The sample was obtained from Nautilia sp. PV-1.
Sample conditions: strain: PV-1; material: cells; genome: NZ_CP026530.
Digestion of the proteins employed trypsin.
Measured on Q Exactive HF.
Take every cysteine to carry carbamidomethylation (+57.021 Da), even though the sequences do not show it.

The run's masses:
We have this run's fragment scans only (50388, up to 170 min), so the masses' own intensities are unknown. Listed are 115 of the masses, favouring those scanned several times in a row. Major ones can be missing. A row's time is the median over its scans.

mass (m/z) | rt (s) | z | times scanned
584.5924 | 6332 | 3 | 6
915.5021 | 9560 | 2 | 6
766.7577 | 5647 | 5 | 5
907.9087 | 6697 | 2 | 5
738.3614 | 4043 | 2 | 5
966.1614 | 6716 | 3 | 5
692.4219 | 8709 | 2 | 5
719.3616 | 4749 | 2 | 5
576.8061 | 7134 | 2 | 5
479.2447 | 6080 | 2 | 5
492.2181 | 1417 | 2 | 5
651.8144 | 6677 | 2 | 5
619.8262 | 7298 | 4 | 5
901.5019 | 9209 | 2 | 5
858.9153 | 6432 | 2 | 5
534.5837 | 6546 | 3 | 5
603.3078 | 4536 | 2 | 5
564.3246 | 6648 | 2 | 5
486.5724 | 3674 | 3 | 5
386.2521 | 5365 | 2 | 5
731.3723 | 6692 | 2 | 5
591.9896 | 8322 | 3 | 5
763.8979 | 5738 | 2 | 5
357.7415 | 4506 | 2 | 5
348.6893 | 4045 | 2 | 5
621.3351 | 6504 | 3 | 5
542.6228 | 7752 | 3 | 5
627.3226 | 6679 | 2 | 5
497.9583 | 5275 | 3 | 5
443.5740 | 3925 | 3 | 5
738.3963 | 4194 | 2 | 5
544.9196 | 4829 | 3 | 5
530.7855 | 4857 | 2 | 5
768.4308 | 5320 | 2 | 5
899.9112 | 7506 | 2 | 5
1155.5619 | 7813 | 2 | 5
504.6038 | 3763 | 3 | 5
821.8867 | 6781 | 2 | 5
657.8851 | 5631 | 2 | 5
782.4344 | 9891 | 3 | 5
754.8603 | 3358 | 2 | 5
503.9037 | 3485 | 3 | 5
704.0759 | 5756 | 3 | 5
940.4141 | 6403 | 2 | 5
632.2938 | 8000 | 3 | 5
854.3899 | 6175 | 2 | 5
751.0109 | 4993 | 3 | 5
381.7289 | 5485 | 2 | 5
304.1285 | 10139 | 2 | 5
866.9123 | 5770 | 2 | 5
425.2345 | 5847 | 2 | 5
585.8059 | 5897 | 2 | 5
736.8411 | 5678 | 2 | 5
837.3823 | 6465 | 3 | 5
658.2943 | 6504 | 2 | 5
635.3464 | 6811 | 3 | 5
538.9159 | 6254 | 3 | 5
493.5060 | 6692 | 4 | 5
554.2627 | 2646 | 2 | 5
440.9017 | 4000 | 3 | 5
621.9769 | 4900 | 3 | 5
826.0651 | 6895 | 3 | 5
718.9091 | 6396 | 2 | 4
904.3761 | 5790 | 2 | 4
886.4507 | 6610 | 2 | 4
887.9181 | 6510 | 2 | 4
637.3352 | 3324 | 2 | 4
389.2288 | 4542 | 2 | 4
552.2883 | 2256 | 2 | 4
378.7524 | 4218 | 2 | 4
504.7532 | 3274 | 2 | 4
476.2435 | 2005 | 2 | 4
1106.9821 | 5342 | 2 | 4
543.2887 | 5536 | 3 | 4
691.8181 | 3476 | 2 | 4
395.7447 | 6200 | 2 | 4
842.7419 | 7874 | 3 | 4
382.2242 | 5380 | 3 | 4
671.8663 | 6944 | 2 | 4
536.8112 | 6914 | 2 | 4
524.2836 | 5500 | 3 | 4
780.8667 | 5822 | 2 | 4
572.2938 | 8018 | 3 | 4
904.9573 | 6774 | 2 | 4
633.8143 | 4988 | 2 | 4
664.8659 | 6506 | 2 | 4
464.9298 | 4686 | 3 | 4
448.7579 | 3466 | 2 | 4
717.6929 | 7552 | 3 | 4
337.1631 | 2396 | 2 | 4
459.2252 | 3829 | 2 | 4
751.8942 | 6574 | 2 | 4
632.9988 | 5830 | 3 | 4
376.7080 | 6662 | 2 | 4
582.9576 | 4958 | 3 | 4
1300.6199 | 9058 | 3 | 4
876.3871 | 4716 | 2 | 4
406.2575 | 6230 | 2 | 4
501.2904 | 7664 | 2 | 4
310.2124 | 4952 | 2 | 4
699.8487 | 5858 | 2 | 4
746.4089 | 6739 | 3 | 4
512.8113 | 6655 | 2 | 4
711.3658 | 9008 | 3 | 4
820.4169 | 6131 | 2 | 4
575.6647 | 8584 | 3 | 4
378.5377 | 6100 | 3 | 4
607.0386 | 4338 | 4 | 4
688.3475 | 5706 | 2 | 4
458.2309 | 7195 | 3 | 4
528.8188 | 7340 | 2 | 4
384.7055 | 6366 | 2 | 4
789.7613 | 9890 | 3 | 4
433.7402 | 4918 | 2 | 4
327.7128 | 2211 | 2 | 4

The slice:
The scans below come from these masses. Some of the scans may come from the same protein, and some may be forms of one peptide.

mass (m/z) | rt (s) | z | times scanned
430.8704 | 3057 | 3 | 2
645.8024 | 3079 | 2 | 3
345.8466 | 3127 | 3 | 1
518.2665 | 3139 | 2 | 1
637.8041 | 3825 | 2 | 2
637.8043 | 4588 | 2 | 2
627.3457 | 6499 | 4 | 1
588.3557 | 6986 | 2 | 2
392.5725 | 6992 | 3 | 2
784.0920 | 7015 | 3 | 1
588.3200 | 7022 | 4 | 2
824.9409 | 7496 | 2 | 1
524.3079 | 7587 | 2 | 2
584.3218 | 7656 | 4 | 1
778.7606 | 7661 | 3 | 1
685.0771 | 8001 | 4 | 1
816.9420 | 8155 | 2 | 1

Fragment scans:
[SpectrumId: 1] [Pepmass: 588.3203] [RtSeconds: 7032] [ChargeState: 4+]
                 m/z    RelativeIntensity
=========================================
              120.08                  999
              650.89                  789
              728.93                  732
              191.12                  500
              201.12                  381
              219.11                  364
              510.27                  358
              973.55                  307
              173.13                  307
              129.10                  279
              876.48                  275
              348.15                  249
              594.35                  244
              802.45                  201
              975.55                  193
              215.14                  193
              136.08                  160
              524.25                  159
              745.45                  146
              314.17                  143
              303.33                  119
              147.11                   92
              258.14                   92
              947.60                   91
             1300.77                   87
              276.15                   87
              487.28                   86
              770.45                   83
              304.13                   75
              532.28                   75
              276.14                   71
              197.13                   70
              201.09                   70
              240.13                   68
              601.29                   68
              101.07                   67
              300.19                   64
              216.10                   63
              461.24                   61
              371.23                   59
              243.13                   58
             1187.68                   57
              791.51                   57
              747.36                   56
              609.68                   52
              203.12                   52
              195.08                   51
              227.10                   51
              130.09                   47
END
Assigned peaks: none
Proposed peptides: unassigned

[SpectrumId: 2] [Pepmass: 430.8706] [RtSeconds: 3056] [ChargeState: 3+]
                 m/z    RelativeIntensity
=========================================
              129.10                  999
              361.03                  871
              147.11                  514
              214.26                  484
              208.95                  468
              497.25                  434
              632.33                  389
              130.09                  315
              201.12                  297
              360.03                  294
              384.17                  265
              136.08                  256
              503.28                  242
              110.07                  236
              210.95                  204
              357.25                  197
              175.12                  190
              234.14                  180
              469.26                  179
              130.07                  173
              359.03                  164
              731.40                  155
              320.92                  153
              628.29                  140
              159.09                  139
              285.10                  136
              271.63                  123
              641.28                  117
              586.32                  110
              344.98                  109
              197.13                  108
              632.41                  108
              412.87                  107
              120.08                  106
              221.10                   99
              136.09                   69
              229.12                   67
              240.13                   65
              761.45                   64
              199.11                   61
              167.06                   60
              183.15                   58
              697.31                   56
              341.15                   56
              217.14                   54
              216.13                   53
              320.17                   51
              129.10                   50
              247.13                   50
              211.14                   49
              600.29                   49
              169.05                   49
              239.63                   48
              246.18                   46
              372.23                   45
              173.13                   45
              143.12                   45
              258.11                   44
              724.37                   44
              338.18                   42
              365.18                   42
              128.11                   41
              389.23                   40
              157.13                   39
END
Assigned peaks:
147.11,y1 +K
246.18,y2 +V
503.28,y5 +ADA
285.10,b2 +HM(+15.99)
384.17,b3 +V
641.28,b5 +WA
129.10,y1-H2O
130.09,y1-NH3
586.32,y6-CH4SO
221.10,b2-CH4SO
320.17,b3-CH4SO
110.07,immonium H
159.09,immonium W
Proposed peptides:
  HM(+15.99)VWAM(+15.99)ADAVK | near certain, 99%

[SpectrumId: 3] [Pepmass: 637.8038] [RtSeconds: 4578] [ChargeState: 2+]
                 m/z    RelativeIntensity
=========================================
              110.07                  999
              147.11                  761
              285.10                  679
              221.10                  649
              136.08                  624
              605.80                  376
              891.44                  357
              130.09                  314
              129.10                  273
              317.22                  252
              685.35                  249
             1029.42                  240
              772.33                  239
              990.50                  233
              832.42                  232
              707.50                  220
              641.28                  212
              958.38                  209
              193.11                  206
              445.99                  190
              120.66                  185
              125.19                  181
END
Compared with scan 2, the neutral mass is about 16.00 Da lighter. The peaks in common include that scan's b2, b5 and y1.
Assigned peaks:
147.11,y1 +K
317.22,y3 +AV
891.44,y8
990.50,y9 +V
285.10,b2 +HM(+15.99)
641.28,b5 +VWA
772.33,b6 +M
958.38,b8 +AD
1029.42,b9 +A
129.10,y1-H2O
130.09,y1-NH3
221.10,b2-CH4SO
605.80,precursor-CH4SO++
110.07,immonium H
Proposed peptides:
  HM(+15.99)VWAMADAVK | near certain, 99%

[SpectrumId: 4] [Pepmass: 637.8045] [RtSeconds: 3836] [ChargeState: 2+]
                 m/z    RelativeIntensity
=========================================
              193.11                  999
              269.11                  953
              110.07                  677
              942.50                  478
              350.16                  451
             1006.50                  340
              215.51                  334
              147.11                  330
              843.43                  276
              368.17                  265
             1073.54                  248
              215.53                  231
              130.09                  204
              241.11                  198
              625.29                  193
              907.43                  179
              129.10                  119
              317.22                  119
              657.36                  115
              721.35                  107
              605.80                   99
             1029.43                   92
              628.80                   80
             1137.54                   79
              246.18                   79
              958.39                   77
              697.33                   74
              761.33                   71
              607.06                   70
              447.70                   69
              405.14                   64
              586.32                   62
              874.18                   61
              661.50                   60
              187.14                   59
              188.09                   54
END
Same precursor as scan 3, but 12 min earlier. A modification may sit on another residue here, which would move the fragments between the two sites. Shared peaks include that scan's b8, b9, y1 and y3.
Assigned peaks:
147.11,y1 +K
246.18,y2 +V
317.22,y3 +A
721.35,y7
907.43,y8 +W
1006.50,y9 +V
1137.54,y10 +M
269.11,b2 +HM
368.17,b3 +V
625.29,b5 +WA
958.39,b8 +M(+15.99)AD
1029.43,b9 +A
129.10,y1-H2O
130.09,y1-NH3
586.32,y6-CH4SO
657.36,y7-CH4SO
843.43,y8-CH4SO
942.50,y9-CH4SO
1073.54,y10-CH4SO
350.16,b3-H2O
241.11,a2
605.80,precursor-CH4SO++
628.80,precursor-H2O++
405.14,internal AM(+15.99)AD
110.07,immonium H
Proposed peptides:
  HMVWAM(+15.99)ADAVK | near certain, 99%

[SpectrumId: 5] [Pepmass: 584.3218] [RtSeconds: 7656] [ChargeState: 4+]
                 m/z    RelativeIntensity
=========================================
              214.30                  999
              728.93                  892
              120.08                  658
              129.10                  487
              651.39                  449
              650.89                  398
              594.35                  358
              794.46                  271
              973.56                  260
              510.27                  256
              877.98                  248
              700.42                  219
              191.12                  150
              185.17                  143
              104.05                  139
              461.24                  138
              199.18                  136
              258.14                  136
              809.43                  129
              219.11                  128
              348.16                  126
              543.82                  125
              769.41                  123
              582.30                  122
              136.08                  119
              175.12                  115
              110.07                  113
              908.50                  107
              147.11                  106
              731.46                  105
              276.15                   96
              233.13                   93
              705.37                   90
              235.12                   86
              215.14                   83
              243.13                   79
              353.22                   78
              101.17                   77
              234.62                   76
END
Assigned peaks: none
Proposed peptides: no confident match

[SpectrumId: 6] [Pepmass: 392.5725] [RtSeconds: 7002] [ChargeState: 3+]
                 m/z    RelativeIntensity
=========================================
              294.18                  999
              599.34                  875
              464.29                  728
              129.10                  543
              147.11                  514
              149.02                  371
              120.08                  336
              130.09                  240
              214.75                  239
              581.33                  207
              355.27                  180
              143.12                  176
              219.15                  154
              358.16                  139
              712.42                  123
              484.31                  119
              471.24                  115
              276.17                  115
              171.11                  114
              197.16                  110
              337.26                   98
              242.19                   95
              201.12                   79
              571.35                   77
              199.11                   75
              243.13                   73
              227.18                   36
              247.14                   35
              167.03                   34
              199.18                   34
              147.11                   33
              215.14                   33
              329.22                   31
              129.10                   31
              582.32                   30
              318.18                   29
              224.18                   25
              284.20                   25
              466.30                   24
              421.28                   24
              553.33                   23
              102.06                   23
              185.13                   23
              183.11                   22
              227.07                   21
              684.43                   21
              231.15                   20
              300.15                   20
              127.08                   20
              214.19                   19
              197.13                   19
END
Assigned peaks:
147.11,y1 +K
294.18,y2 +F
197.13,y3++ +V
464.29,y4 +A
242.19,b2 +KL
355.27,b3 +L
484.31,b4 +E
599.34,b5 +D
712.42,b6 +I
129.10,y1-H2O
130.09,y1-NH3
276.17,y2-H2O
224.18,b2-H2O
337.26,b3-H2O
466.30,b4-H2O
581.33,b5-H2O
214.19,a2
571.35,a5
684.43,a6
143.12,internal AV-CO
171.11,internal AV
185.13,internal IA
199.18,internal LL-CO
215.14,internal LE-CO
219.15,internal VF-CO
227.18,internal LL
243.13,internal LE
247.14,internal VF
284.20,internal IAV
300.15,internal DIA
318.18,internal AVF
358.16,internal LED
471.24,internal LLED
102.06,immonium E
120.08,immonium F
Proposed peptides:
  KLLEDIAVFK | near certain, 99%

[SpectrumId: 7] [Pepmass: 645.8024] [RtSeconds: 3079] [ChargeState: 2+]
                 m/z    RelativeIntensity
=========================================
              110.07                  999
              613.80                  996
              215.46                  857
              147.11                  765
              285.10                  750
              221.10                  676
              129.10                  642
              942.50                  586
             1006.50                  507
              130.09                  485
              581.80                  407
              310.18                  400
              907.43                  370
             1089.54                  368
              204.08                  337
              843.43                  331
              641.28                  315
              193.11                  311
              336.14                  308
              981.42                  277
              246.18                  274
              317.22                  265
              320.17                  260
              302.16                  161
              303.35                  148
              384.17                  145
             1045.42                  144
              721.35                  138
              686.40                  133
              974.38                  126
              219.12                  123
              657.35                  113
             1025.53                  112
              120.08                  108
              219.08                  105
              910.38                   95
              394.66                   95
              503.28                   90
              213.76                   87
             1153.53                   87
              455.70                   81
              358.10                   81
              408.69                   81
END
Same neutral mass as scan 2, in a different charge state and at about the same time. Shared peaks include scan 2's b2, b3, b5, y1, y2 and y5.
Assigned peaks:
147.11,y1 +K
246.18,y2 +V
317.22,y3 +A
503.28,y5 +AD
721.35,y7 +AM(+15.99)
907.43,y8 +W
1006.50,y9 +V
1153.53,y10 +M(+15.99)
285.10,b2 +HM(+15.99)
384.17,b3 +V
641.28,b5 +WA
394.66,b6++ +M(+15.99)
974.38,b8 +AD
1045.42,b9 +A
129.10,y1-H2O
130.09,y1-NH3
657.35,y7-CH4SO
843.43,y8-CH4SO
942.50,y9-CH4SO
1089.54,y10-CH4SO
221.10,b2-CH4SO
320.17,b3-CH4SO
910.38,b8-CH4SO
981.42,b9-CH4SO
613.80,precursor-CH4SO++
219.08,internal AM(+15.99)
110.07,immonium H
Proposed peptides:
  HM(+15.99)VWAM(+15.99)ADAVK | near certain, 99%

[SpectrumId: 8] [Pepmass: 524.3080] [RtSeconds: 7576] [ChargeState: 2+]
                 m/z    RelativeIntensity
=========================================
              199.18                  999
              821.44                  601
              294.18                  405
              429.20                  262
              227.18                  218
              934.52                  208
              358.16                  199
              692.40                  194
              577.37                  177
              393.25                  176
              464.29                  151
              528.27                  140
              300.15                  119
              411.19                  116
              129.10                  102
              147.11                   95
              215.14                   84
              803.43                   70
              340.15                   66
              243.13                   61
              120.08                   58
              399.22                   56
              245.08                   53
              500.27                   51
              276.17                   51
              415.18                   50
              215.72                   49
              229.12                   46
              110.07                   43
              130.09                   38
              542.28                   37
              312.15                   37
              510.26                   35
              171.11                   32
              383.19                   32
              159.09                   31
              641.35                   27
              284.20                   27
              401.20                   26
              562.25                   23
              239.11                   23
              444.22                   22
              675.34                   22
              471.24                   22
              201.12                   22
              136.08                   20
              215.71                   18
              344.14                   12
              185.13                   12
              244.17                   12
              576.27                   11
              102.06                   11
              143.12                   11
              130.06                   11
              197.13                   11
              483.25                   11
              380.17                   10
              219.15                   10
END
Compared with scan 6, the neutral mass is about 128.09 Da lighter. Shared peaks include that scan's y1, y2 and y4. Shifted by that mass: that scan's b3 to 227.18 (b2 here), b5 to 471.24 (b4 here).
Assigned peaks:
147.11,y1 +K
294.18,y2 +F
393.25,y3 +V
464.29,y4 +A
577.37,y5 +I
692.40,y6 +D
821.44,y7 +E
934.52,y8 +L
227.18,b2 +LL
471.24,b4 +ED
129.10,y1-H2O
130.09,y1-NH3
276.17,y2-H2O
803.43,y7-H2O
199.18,a2
143.12,internal AV-CO
171.11,internal AV
185.13,internal IA
201.12,internal DI-CO
215.14,internal LE-CO
229.12,internal DI
243.13,internal LE
245.08,internal ED
284.20,internal IAV
300.15,internal DIA
340.15,internal LED-H2O
358.16,internal LED
399.22,internal DIAV
429.20,internal EDIA
102.06,immonium E
120.08,immonium F
Proposed peptides:
  LLEDIAVFK | near certain, 99%

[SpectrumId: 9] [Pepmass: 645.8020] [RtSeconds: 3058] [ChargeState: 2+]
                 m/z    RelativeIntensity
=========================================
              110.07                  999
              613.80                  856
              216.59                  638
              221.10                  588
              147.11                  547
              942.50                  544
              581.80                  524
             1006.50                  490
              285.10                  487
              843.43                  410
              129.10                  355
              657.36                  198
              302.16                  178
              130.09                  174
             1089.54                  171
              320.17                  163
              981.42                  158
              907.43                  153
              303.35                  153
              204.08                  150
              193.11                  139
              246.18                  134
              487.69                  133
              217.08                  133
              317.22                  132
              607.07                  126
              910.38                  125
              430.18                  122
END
Same neutral mass as scan 2, in a different charge state and at about the same time. Recurring here: scan 2's b2, y1 and y2.
Assigned peaks:
147.11,y1 +K
246.18,y2 +V
317.22,y3 +A
907.43,y8
1006.50,y9 +V
285.10,b2 +HM(+15.99)
430.18,b7++
487.69,b8++ +D
129.10,y1-H2O
130.09,y1-NH3
657.36,y7-CH4SO
843.43,y8-CH4SO
942.50,y9-CH4SO
1089.54,y10-CH4SO
221.10,b2-CH4SO
320.17,b3-CH4SO
910.38,b8-CH4SO
981.42,b9-CH4SO
613.80,precursor-CH4SO++
110.07,immonium H
Proposed peptides:
  HM(+15.99)VWAM(+15.99)ADAVK | near certain, 99%

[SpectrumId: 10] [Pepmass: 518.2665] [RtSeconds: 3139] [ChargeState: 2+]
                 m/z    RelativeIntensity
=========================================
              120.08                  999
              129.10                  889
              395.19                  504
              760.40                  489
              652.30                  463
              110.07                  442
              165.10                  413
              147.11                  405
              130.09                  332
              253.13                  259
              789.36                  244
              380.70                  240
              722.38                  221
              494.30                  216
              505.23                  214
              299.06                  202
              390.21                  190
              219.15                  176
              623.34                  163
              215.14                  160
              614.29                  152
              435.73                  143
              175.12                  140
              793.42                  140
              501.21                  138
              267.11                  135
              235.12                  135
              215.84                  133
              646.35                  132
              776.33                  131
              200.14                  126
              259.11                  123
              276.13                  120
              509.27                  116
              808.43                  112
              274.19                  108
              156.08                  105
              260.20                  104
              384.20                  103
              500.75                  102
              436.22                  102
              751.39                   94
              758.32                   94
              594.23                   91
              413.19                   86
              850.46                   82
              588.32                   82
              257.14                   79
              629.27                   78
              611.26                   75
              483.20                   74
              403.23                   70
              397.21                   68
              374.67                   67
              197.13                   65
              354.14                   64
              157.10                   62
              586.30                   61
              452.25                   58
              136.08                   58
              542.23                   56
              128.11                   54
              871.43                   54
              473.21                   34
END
Assigned peaks:
147.11,y1 +K
260.20,y2 +I
494.30,y4 +SF
623.34,y5 +E
760.40,y6 +H
380.70,y6++
276.13,b2 +FQ
413.19,b3 +H
542.23,b4 +E
629.27,b5 +S
776.33,b6 +F
129.10,y1-H2O
130.09,y1-NH3
435.73,y7-H2O++
436.22,y7-NH3++
259.11,b2-NH3
395.19,b3-H2O
611.26,b5-H2O
758.32,b6-H2O
267.11,internal HE
354.14,internal HES
501.21,internal HESF
110.07,immonium H
120.08,immonium F
Proposed peptides:
  FQHESFIK | near certain, 99%

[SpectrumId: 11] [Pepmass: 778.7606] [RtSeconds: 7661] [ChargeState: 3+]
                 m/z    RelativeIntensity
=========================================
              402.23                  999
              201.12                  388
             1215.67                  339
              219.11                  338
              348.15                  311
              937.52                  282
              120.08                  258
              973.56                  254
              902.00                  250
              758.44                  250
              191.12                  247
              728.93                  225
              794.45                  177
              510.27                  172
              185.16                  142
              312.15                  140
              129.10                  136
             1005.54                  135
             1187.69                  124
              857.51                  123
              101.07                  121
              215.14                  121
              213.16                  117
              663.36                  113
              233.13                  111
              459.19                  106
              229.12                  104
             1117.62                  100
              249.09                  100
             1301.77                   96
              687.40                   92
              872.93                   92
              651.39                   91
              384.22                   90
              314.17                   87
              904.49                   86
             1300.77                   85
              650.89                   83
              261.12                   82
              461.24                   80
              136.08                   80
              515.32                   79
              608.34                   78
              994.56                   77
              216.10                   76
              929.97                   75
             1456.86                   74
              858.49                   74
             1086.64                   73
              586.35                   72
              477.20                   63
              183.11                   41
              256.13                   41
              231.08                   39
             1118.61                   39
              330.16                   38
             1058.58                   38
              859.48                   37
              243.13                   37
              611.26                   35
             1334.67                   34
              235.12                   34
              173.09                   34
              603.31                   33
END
Assigned peaks: none
Proposed peptides: no confident match

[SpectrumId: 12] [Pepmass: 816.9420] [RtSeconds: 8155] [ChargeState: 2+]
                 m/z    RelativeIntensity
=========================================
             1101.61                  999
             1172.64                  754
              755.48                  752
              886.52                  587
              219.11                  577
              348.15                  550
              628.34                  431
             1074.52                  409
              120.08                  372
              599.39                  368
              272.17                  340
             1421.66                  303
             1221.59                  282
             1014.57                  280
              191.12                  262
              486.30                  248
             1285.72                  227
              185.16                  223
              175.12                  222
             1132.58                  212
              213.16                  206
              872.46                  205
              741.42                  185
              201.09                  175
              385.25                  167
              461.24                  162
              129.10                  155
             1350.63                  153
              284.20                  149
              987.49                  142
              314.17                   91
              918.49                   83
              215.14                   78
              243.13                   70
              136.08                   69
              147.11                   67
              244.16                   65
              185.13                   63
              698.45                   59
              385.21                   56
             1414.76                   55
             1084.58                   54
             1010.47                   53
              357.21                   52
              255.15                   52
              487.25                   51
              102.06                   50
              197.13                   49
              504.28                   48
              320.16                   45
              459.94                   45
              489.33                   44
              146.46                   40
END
Assigned peaks:
175.12,y1 +R
272.17,y2 +P
385.25,y3 +L
486.30,y4 +T
599.39,y5 +L
698.45,y6 +V
755.48,y7 +G
886.52,y8 +M
1014.57,y9 +Q
1101.61,y10 +S
1172.64,y11 +A
1285.72,y12 +L
1414.76,y13 +E
219.11,b2 +FA
348.15,b3 +E
461.24,b4 +L
255.15,y2-NH3
1084.58,y10-NH3
191.12,a2
320.16,a3
185.13,internal LA
185.16,internal VL-CO
197.13,internal LT-H2O
201.09,internal AE
213.16,internal VL
215.14,internal LT
243.13,internal EL
314.17,internal AEL
385.21,internal AELA
102.06,immonium E
120.08,immonium F
Proposed peptides:
  FAELASQMGVLTLPR | near certain, 99%

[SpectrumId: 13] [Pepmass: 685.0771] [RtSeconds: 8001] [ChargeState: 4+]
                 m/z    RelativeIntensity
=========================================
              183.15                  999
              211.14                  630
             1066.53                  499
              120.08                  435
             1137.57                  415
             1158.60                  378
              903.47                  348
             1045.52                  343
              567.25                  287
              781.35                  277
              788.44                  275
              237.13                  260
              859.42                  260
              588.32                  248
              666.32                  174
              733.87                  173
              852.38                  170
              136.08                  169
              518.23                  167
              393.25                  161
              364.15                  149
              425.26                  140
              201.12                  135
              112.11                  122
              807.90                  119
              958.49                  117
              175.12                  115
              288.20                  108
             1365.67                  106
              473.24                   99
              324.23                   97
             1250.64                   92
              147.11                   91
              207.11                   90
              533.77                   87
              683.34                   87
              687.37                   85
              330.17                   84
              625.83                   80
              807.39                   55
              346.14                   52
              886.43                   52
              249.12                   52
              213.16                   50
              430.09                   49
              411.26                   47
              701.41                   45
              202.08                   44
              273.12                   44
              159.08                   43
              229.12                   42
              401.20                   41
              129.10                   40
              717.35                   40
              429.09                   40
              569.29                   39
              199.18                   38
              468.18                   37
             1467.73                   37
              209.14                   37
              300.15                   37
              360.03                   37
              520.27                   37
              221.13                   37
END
Assigned peaks:
175.12,y1 +R
288.20,y2 +L
425.26,y3 +H
588.32,y4 +Y
701.41,y5 +I
788.44,y6 +S
903.47,y7 +D
1066.53,y8 +Y
533.77,y8++
1137.57,y9 +A
569.29,y9++
1250.64,y10 +L
625.83,y10++
1365.67,y11 +D
683.34,y11++
733.87,y12++ +T
807.39,y13++ +F
886.43,y15++ +SA
237.13,b2 +VH
567.25,b5 +SNE
666.32,b6 +V
781.35,b7 +D
852.38,b8 +A
518.23,b10-H2O++
209.14,a2
159.08,internal SA
201.12,internal SI
202.08,internal SN
221.13,internal FT-CO
229.12,internal EV
249.12,internal FT
273.12,internal ANS
300.15,internal DLA
330.17,internal TDL
346.14,internal FTD-H2O
364.15,internal FTD
401.20,internal TDLA
468.18,internal HSNE
120.08,immonium F
136.08,immonium Y
Proposed peptides:
  VHSNEVDANSAFTDLAYDSIYHLR | near certain, 99%

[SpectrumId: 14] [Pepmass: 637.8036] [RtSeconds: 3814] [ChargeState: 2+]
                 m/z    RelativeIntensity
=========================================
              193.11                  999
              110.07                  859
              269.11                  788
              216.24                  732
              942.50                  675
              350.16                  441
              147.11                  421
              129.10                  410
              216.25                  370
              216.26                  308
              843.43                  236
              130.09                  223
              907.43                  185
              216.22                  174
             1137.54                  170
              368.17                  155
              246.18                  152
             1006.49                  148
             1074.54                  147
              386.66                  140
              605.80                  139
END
The same precursor as scan 4 and at about the same time. The peaks in common include scan 4's b2, b3, y1, y2, y8, y9 and y10.
Assigned peaks:
147.11,y1 +K
246.18,y2 +V
907.43,y8
1006.49,y9 +V
1137.54,y10 +M
269.11,b2 +HM
368.17,b3 +V
386.66,b6++ +WAM(+15.99)
129.10,y1-H2O
130.09,y1-NH3
843.43,y8-CH4SO
942.50,y9-CH4SO
350.16,b3-H2O
605.80,precursor-CH4SO++
110.07,immonium H
Proposed peptides:
  HMVWAM(+15.99)ADAVK | near certain, 99%

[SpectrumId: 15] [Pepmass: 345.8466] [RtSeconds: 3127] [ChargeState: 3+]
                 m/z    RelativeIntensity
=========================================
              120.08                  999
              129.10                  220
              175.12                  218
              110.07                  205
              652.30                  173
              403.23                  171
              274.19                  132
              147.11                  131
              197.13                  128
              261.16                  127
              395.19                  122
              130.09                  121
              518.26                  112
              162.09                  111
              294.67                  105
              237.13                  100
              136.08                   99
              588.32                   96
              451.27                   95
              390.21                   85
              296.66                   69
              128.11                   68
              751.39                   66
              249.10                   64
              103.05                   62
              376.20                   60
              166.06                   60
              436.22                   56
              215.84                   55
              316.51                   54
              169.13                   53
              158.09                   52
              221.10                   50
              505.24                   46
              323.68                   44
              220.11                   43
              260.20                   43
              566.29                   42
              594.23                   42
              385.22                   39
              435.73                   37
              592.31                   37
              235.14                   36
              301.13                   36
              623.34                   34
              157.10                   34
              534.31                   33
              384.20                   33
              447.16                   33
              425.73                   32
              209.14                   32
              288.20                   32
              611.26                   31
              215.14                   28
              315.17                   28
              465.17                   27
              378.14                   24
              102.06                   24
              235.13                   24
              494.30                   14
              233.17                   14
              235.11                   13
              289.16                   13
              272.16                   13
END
The same neutral mass as scan 10, at another charge and at about the same time. Shared peaks include scan 10's y1, y2, y4 and y5.
Assigned peaks:
147.11,y1 +K
260.20,y2 +I
494.30,y4 +SF
623.34,y5 +E
129.10,y1-H2O
130.09,y1-NH3
435.73,y7-H2O++
436.22,y7-NH3++
395.19,b3-H2O
611.26,b5-H2O
102.06,immonium E
110.07,immonium H
120.08,immonium F
Proposed peptides:
  FQHESFIK | very likely, 95%

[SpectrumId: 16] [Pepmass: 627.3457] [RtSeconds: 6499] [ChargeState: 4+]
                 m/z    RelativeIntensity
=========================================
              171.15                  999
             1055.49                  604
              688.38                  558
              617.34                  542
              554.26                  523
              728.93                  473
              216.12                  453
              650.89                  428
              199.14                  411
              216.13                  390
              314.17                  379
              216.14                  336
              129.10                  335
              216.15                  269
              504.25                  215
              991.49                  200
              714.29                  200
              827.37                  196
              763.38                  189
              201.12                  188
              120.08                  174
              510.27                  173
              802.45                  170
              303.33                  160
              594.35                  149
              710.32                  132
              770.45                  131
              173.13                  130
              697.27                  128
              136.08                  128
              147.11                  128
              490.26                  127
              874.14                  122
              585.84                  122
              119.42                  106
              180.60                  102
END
Assigned peaks: none
Proposed peptides: no confident match

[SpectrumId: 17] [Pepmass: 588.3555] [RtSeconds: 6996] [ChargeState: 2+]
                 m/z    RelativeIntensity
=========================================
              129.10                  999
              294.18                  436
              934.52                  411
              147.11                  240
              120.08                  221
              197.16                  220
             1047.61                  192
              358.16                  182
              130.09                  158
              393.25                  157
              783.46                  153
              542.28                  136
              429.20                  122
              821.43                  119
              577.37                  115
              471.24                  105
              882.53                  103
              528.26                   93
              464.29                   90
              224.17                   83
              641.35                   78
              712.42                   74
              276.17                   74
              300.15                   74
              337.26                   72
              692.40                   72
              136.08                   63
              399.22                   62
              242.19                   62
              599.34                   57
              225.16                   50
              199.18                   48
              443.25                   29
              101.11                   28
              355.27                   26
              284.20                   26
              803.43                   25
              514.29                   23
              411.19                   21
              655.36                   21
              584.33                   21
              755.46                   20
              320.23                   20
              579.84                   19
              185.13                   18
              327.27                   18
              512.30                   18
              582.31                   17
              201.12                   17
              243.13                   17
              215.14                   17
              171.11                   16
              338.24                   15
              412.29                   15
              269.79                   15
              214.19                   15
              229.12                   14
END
The same neutral mass as scan 6, at another charge and at about the same time. Shared peaks include that scan's b2, b3, b5, b6, y1, y2 and y4.
Assigned peaks:
147.11,y1 +K
294.18,y2 +F
393.25,y3 +V
464.29,y4 +A
577.37,y5 +I
692.40,y6 +D
821.43,y7 +E
934.52,y8 +L
1047.61,y9 +L
242.19,b2 +KL
355.27,b3 +L
599.34,b5 +ED
712.42,b6 +I
783.46,b7 +A
882.53,b8 +V
129.10,y1-H2O
130.09,y1-NH3
276.17,y2-H2O
803.43,y7-H2O
224.17,b2-H2O
225.16,b2-NH3
337.26,b3-H2O
338.24,b3-NH3
582.31,b5-NH3
101.11,a1
214.19,a2
327.27,a3
755.46,a7
579.84,precursor-NH3++
171.11,internal AV
185.13,internal IA
201.12,internal DI-CO
215.14,internal LE-CO
229.12,internal DI
243.13,internal LE
284.20,internal IAV
300.15,internal DIA
358.16,internal LED
399.22,internal DIAV
429.20,internal EDIA
471.24,internal LLED
120.08,immonium F
Proposed peptides:
  KLLEDIAVFK | near certain, 99%

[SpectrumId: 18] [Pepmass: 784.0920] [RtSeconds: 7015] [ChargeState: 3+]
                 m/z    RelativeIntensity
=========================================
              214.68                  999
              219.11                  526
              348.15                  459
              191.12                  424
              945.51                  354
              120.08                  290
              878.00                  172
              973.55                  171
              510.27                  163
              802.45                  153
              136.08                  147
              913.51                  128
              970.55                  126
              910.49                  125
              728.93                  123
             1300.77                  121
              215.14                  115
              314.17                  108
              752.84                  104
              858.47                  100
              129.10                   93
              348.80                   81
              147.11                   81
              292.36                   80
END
Assigned peaks: none
Proposed peptides: no confident match

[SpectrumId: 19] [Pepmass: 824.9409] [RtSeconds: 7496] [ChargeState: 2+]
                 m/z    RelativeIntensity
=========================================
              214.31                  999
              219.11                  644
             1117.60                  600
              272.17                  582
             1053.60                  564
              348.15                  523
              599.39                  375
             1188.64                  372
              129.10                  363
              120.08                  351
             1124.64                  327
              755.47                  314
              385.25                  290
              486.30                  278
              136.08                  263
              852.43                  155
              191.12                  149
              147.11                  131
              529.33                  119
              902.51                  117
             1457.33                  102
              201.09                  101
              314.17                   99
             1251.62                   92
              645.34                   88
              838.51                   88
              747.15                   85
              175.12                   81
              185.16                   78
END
Against scan 12, this peptide measures about 16.00 Da heavier. Shared peaks include scan 12's b2, b3, y1, y2, y3, y4, y5 and y7. Shifted by that mass: that scan's y8 to 902.51, y10 to 1117.60, y11 to 1188.64.
Assigned peaks:
175.12,y1 +R
272.17,y2 +P
385.25,y3 +L
486.30,y4 +T
599.39,y5 +L
755.47,y7 +GV
902.51,y8 +M(+15.99)
1117.60,y10 +SQ
1188.64,y11 +A
219.11,b2 +FA
348.15,b3 +E
838.51,y8-CH4SO
1053.60,y10-CH4SO
1124.64,y11-CH4SO
191.12,a2
201.09,internal AE
314.17,internal AEL
120.08,immonium F
Proposed peptides:
  FAELASQM(+15.99)GVLTLPR | near certain, 99%

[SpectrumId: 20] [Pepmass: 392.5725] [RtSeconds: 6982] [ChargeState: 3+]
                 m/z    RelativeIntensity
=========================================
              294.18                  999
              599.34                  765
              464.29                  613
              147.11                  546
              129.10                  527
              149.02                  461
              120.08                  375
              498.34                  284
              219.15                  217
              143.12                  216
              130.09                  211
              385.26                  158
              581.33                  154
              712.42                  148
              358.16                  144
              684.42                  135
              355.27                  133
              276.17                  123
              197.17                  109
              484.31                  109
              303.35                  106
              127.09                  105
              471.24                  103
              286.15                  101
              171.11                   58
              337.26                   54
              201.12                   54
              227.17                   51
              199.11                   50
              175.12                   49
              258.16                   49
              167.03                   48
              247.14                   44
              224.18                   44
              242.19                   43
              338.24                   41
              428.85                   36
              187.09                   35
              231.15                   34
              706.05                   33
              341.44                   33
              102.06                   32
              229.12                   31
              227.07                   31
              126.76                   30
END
The same precursor as scan 6 and at about the same time. The peaks in common include scan 6's b2, b3, b4, b5, b6, y1, y2 and y4.
Assigned peaks:
147.11,y1 +K
294.18,y2 +F
464.29,y4 +AV
242.19,b2 +KL
355.27,b3 +L
484.31,b4 +E
599.34,b5 +D
712.42,b6 +I
129.10,y1-H2O
130.09,y1-NH3
276.17,y2-H2O
224.18,b2-H2O
337.26,b3-H2O
338.24,b3-NH3
581.33,b5-H2O
143.12,internal AV-CO
171.11,internal AV
201.12,internal DI-CO
219.15,internal VF-CO
227.17,internal LL
229.12,internal DI
247.14,internal VF
358.16,internal LED
471.24,internal LLED
102.06,immonium E
120.08,immonium F
Proposed peptides:
  KLLEDIAVFK | near certain, 99%

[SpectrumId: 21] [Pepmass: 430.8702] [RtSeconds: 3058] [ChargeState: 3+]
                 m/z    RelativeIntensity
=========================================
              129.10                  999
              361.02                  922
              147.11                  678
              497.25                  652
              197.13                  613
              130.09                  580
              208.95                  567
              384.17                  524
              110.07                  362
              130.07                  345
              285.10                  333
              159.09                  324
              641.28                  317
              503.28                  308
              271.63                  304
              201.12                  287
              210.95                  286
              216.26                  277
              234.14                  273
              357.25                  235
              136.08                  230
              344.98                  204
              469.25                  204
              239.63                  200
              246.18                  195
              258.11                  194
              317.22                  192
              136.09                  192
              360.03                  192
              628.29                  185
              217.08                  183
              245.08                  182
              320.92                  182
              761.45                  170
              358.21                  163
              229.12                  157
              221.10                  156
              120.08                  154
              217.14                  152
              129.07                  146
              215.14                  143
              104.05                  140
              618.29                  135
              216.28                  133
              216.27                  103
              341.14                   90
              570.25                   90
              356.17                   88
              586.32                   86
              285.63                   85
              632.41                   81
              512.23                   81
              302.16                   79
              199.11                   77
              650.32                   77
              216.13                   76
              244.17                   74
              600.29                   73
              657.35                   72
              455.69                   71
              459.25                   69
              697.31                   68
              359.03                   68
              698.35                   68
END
Same neutral mass as scan 9, at another charge and at about the same time. The peaks in common include that scan's b2, y1, y2 and y3.
Assigned peaks:
147.11,y1 +K
246.18,y2 +V
317.22,y3 +A
503.28,y5 +AD
650.32,y6 +M(+15.99)
285.10,b2 +HM(+15.99)
384.17,b3 +V
570.25,b4 +W
285.63,b4++
641.28,b5 +A
129.10,y1-H2O
130.09,y1-NH3
586.32,y6-CH4SO
657.35,y7-CH4SO
221.10,b2-CH4SO
356.17,a3
258.11,internal ADA
104.05,immonium M
110.07,immonium H
159.09,immonium W
Proposed peptides:
  HM(+15.99)VWAM(+15.99)ADAVK | near certain, 99%

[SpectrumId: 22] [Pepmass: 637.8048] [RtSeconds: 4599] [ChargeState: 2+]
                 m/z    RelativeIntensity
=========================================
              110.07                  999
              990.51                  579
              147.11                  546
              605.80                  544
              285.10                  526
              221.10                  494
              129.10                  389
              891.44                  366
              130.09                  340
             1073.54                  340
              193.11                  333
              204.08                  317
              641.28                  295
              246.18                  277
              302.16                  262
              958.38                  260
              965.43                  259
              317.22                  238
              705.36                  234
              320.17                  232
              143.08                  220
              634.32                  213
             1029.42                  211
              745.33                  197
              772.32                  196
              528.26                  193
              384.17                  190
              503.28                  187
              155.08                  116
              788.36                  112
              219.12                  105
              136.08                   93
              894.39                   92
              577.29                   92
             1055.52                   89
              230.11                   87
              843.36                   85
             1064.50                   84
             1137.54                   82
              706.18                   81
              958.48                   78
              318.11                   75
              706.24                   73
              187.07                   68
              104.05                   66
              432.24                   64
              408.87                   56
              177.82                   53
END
The same precursor as scan 4, but 13 min later. A modification may sit on another residue here, which would move the fragments between the two sites. Shared peaks include scan 4's b8, b9, y1, y2, y3 and y10.
Assigned peaks:
147.11,y1 +K
246.18,y2 +V
317.22,y3 +A
432.24,y4 +D
503.28,y5 +A
634.32,y6 +M
705.36,y7 +A
891.44,y8 +W
990.51,y9 +V
1137.54,y10 +M(+15.99)
285.10,b2 +HM(+15.99)
384.17,b3 +V
641.28,b5 +WA
772.32,b6 +M
843.36,b7 +A
958.38,b8 +D
1029.42,b9 +A
129.10,y1-H2O
130.09,y1-NH3
1073.54,y10-CH4SO
221.10,b2-CH4SO
320.17,b3-CH4SO
577.29,b5-CH4SO
894.39,b8-CH4SO
965.43,b9-CH4SO
1064.50,b10-CH4SO
605.80,precursor-CH4SO++
187.07,internal AD
318.11,internal MAD
104.05,immonium M
110.07,immonium H
Proposed peptides:
  HM(+15.99)VWAMADAVK | near certain, 99%

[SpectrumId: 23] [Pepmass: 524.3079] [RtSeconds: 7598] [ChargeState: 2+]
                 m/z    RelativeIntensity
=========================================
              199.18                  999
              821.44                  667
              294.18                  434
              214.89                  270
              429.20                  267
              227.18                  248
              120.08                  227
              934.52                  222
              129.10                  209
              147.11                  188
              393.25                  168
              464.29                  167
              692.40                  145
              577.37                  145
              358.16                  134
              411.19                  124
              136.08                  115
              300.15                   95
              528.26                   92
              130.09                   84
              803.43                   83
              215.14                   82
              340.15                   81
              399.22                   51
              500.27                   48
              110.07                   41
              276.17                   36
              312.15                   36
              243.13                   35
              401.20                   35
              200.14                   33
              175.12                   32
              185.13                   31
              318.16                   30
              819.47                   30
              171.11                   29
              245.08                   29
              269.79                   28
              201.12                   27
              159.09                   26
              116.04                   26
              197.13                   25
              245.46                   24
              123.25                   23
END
The same precursor as scan 8 and at about the same time. Shared peaks include scan 8's y1, y2, y3, y4, y5, y6, y7 and y8.
Assigned peaks:
147.11,y1 +K
294.18,y2 +F
393.25,y3 +V
464.29,y4 +A
577.37,y5 +I
692.40,y6 +D
821.44,y7 +E
934.52,y8 +L
227.18,b2 +LL
129.10,y1-H2O
130.09,y1-NH3
276.17,y2-H2O
803.43,y7-H2O
199.18,a2
171.11,internal AV
185.13,internal IA
215.14,internal LE-CO
243.13,internal LE
245.08,internal ED
300.15,internal DIA
340.15,internal LED-H2O
358.16,internal LED
399.22,internal DIAV
429.20,internal EDIA
120.08,immonium F
Proposed peptides:
  LLEDIAVFK | near certain, 99%

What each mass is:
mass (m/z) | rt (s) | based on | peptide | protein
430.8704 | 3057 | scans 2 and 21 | HM(+15.99)VWAM(+15.99)ADAVK | Rubrerythrin subfamily (B9L5I0)
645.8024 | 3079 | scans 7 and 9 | HM(+15.99)VWAM(+15.99)ADAVK | Rubrerythrin subfamily (B9L5I0)
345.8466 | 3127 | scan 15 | FQHESFIK | Rubrerythrin subfamily (B9L5I0)
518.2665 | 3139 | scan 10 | FQHESFIK | Rubrerythrin subfamily (B9L5I0)
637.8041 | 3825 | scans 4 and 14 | HMVWAM(+15.99)ADAVK | Rubrerythrin subfamily (B9L5I0)
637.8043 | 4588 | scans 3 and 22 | HM(+15.99)VWAMADAVK | Rubrerythrin subfamily (B9L5I0)
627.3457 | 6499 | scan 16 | unlabelled | -
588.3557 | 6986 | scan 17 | KLLEDIAVFK | Rubrerythrin subfamily (B9L5I0)
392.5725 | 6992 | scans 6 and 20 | KLLEDIAVFK | Rubrerythrin subfamily (B9L5I0)
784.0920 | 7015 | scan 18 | unlabelled | -
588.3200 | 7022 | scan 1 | unlabelled | -
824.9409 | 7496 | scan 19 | FAELASQM(+15.99)GVLTLPR | Rubrerythrin subfamily (B9L5I0)
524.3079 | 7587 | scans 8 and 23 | LLEDIAVFK | Rubrerythrin subfamily (B9L5I0)
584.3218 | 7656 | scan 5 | unlabelled | -
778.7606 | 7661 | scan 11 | unlabelled | -
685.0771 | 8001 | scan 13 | VHSNEVDANSAFTDLAYDSIYHLR | Rubrerythrin subfamily (B9L5I0)
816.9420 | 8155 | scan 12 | FAELASQMGVLTLPR | Rubrerythrin subfamily (B9L5I0)

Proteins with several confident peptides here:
- Scans 2, 3, 4, 6, 7, 8, 9, 10, 12, 13, 14, 15, 17, 19, 20, 21, 22 and 23: 6 peptides of Rubrerythrin subfamily (NAMH_1225, B9L5I0, Nautilia profundicola). These scans cover residues 7-14, 29-38, 41-51, 167-190 and 192-206 of its 276 residues.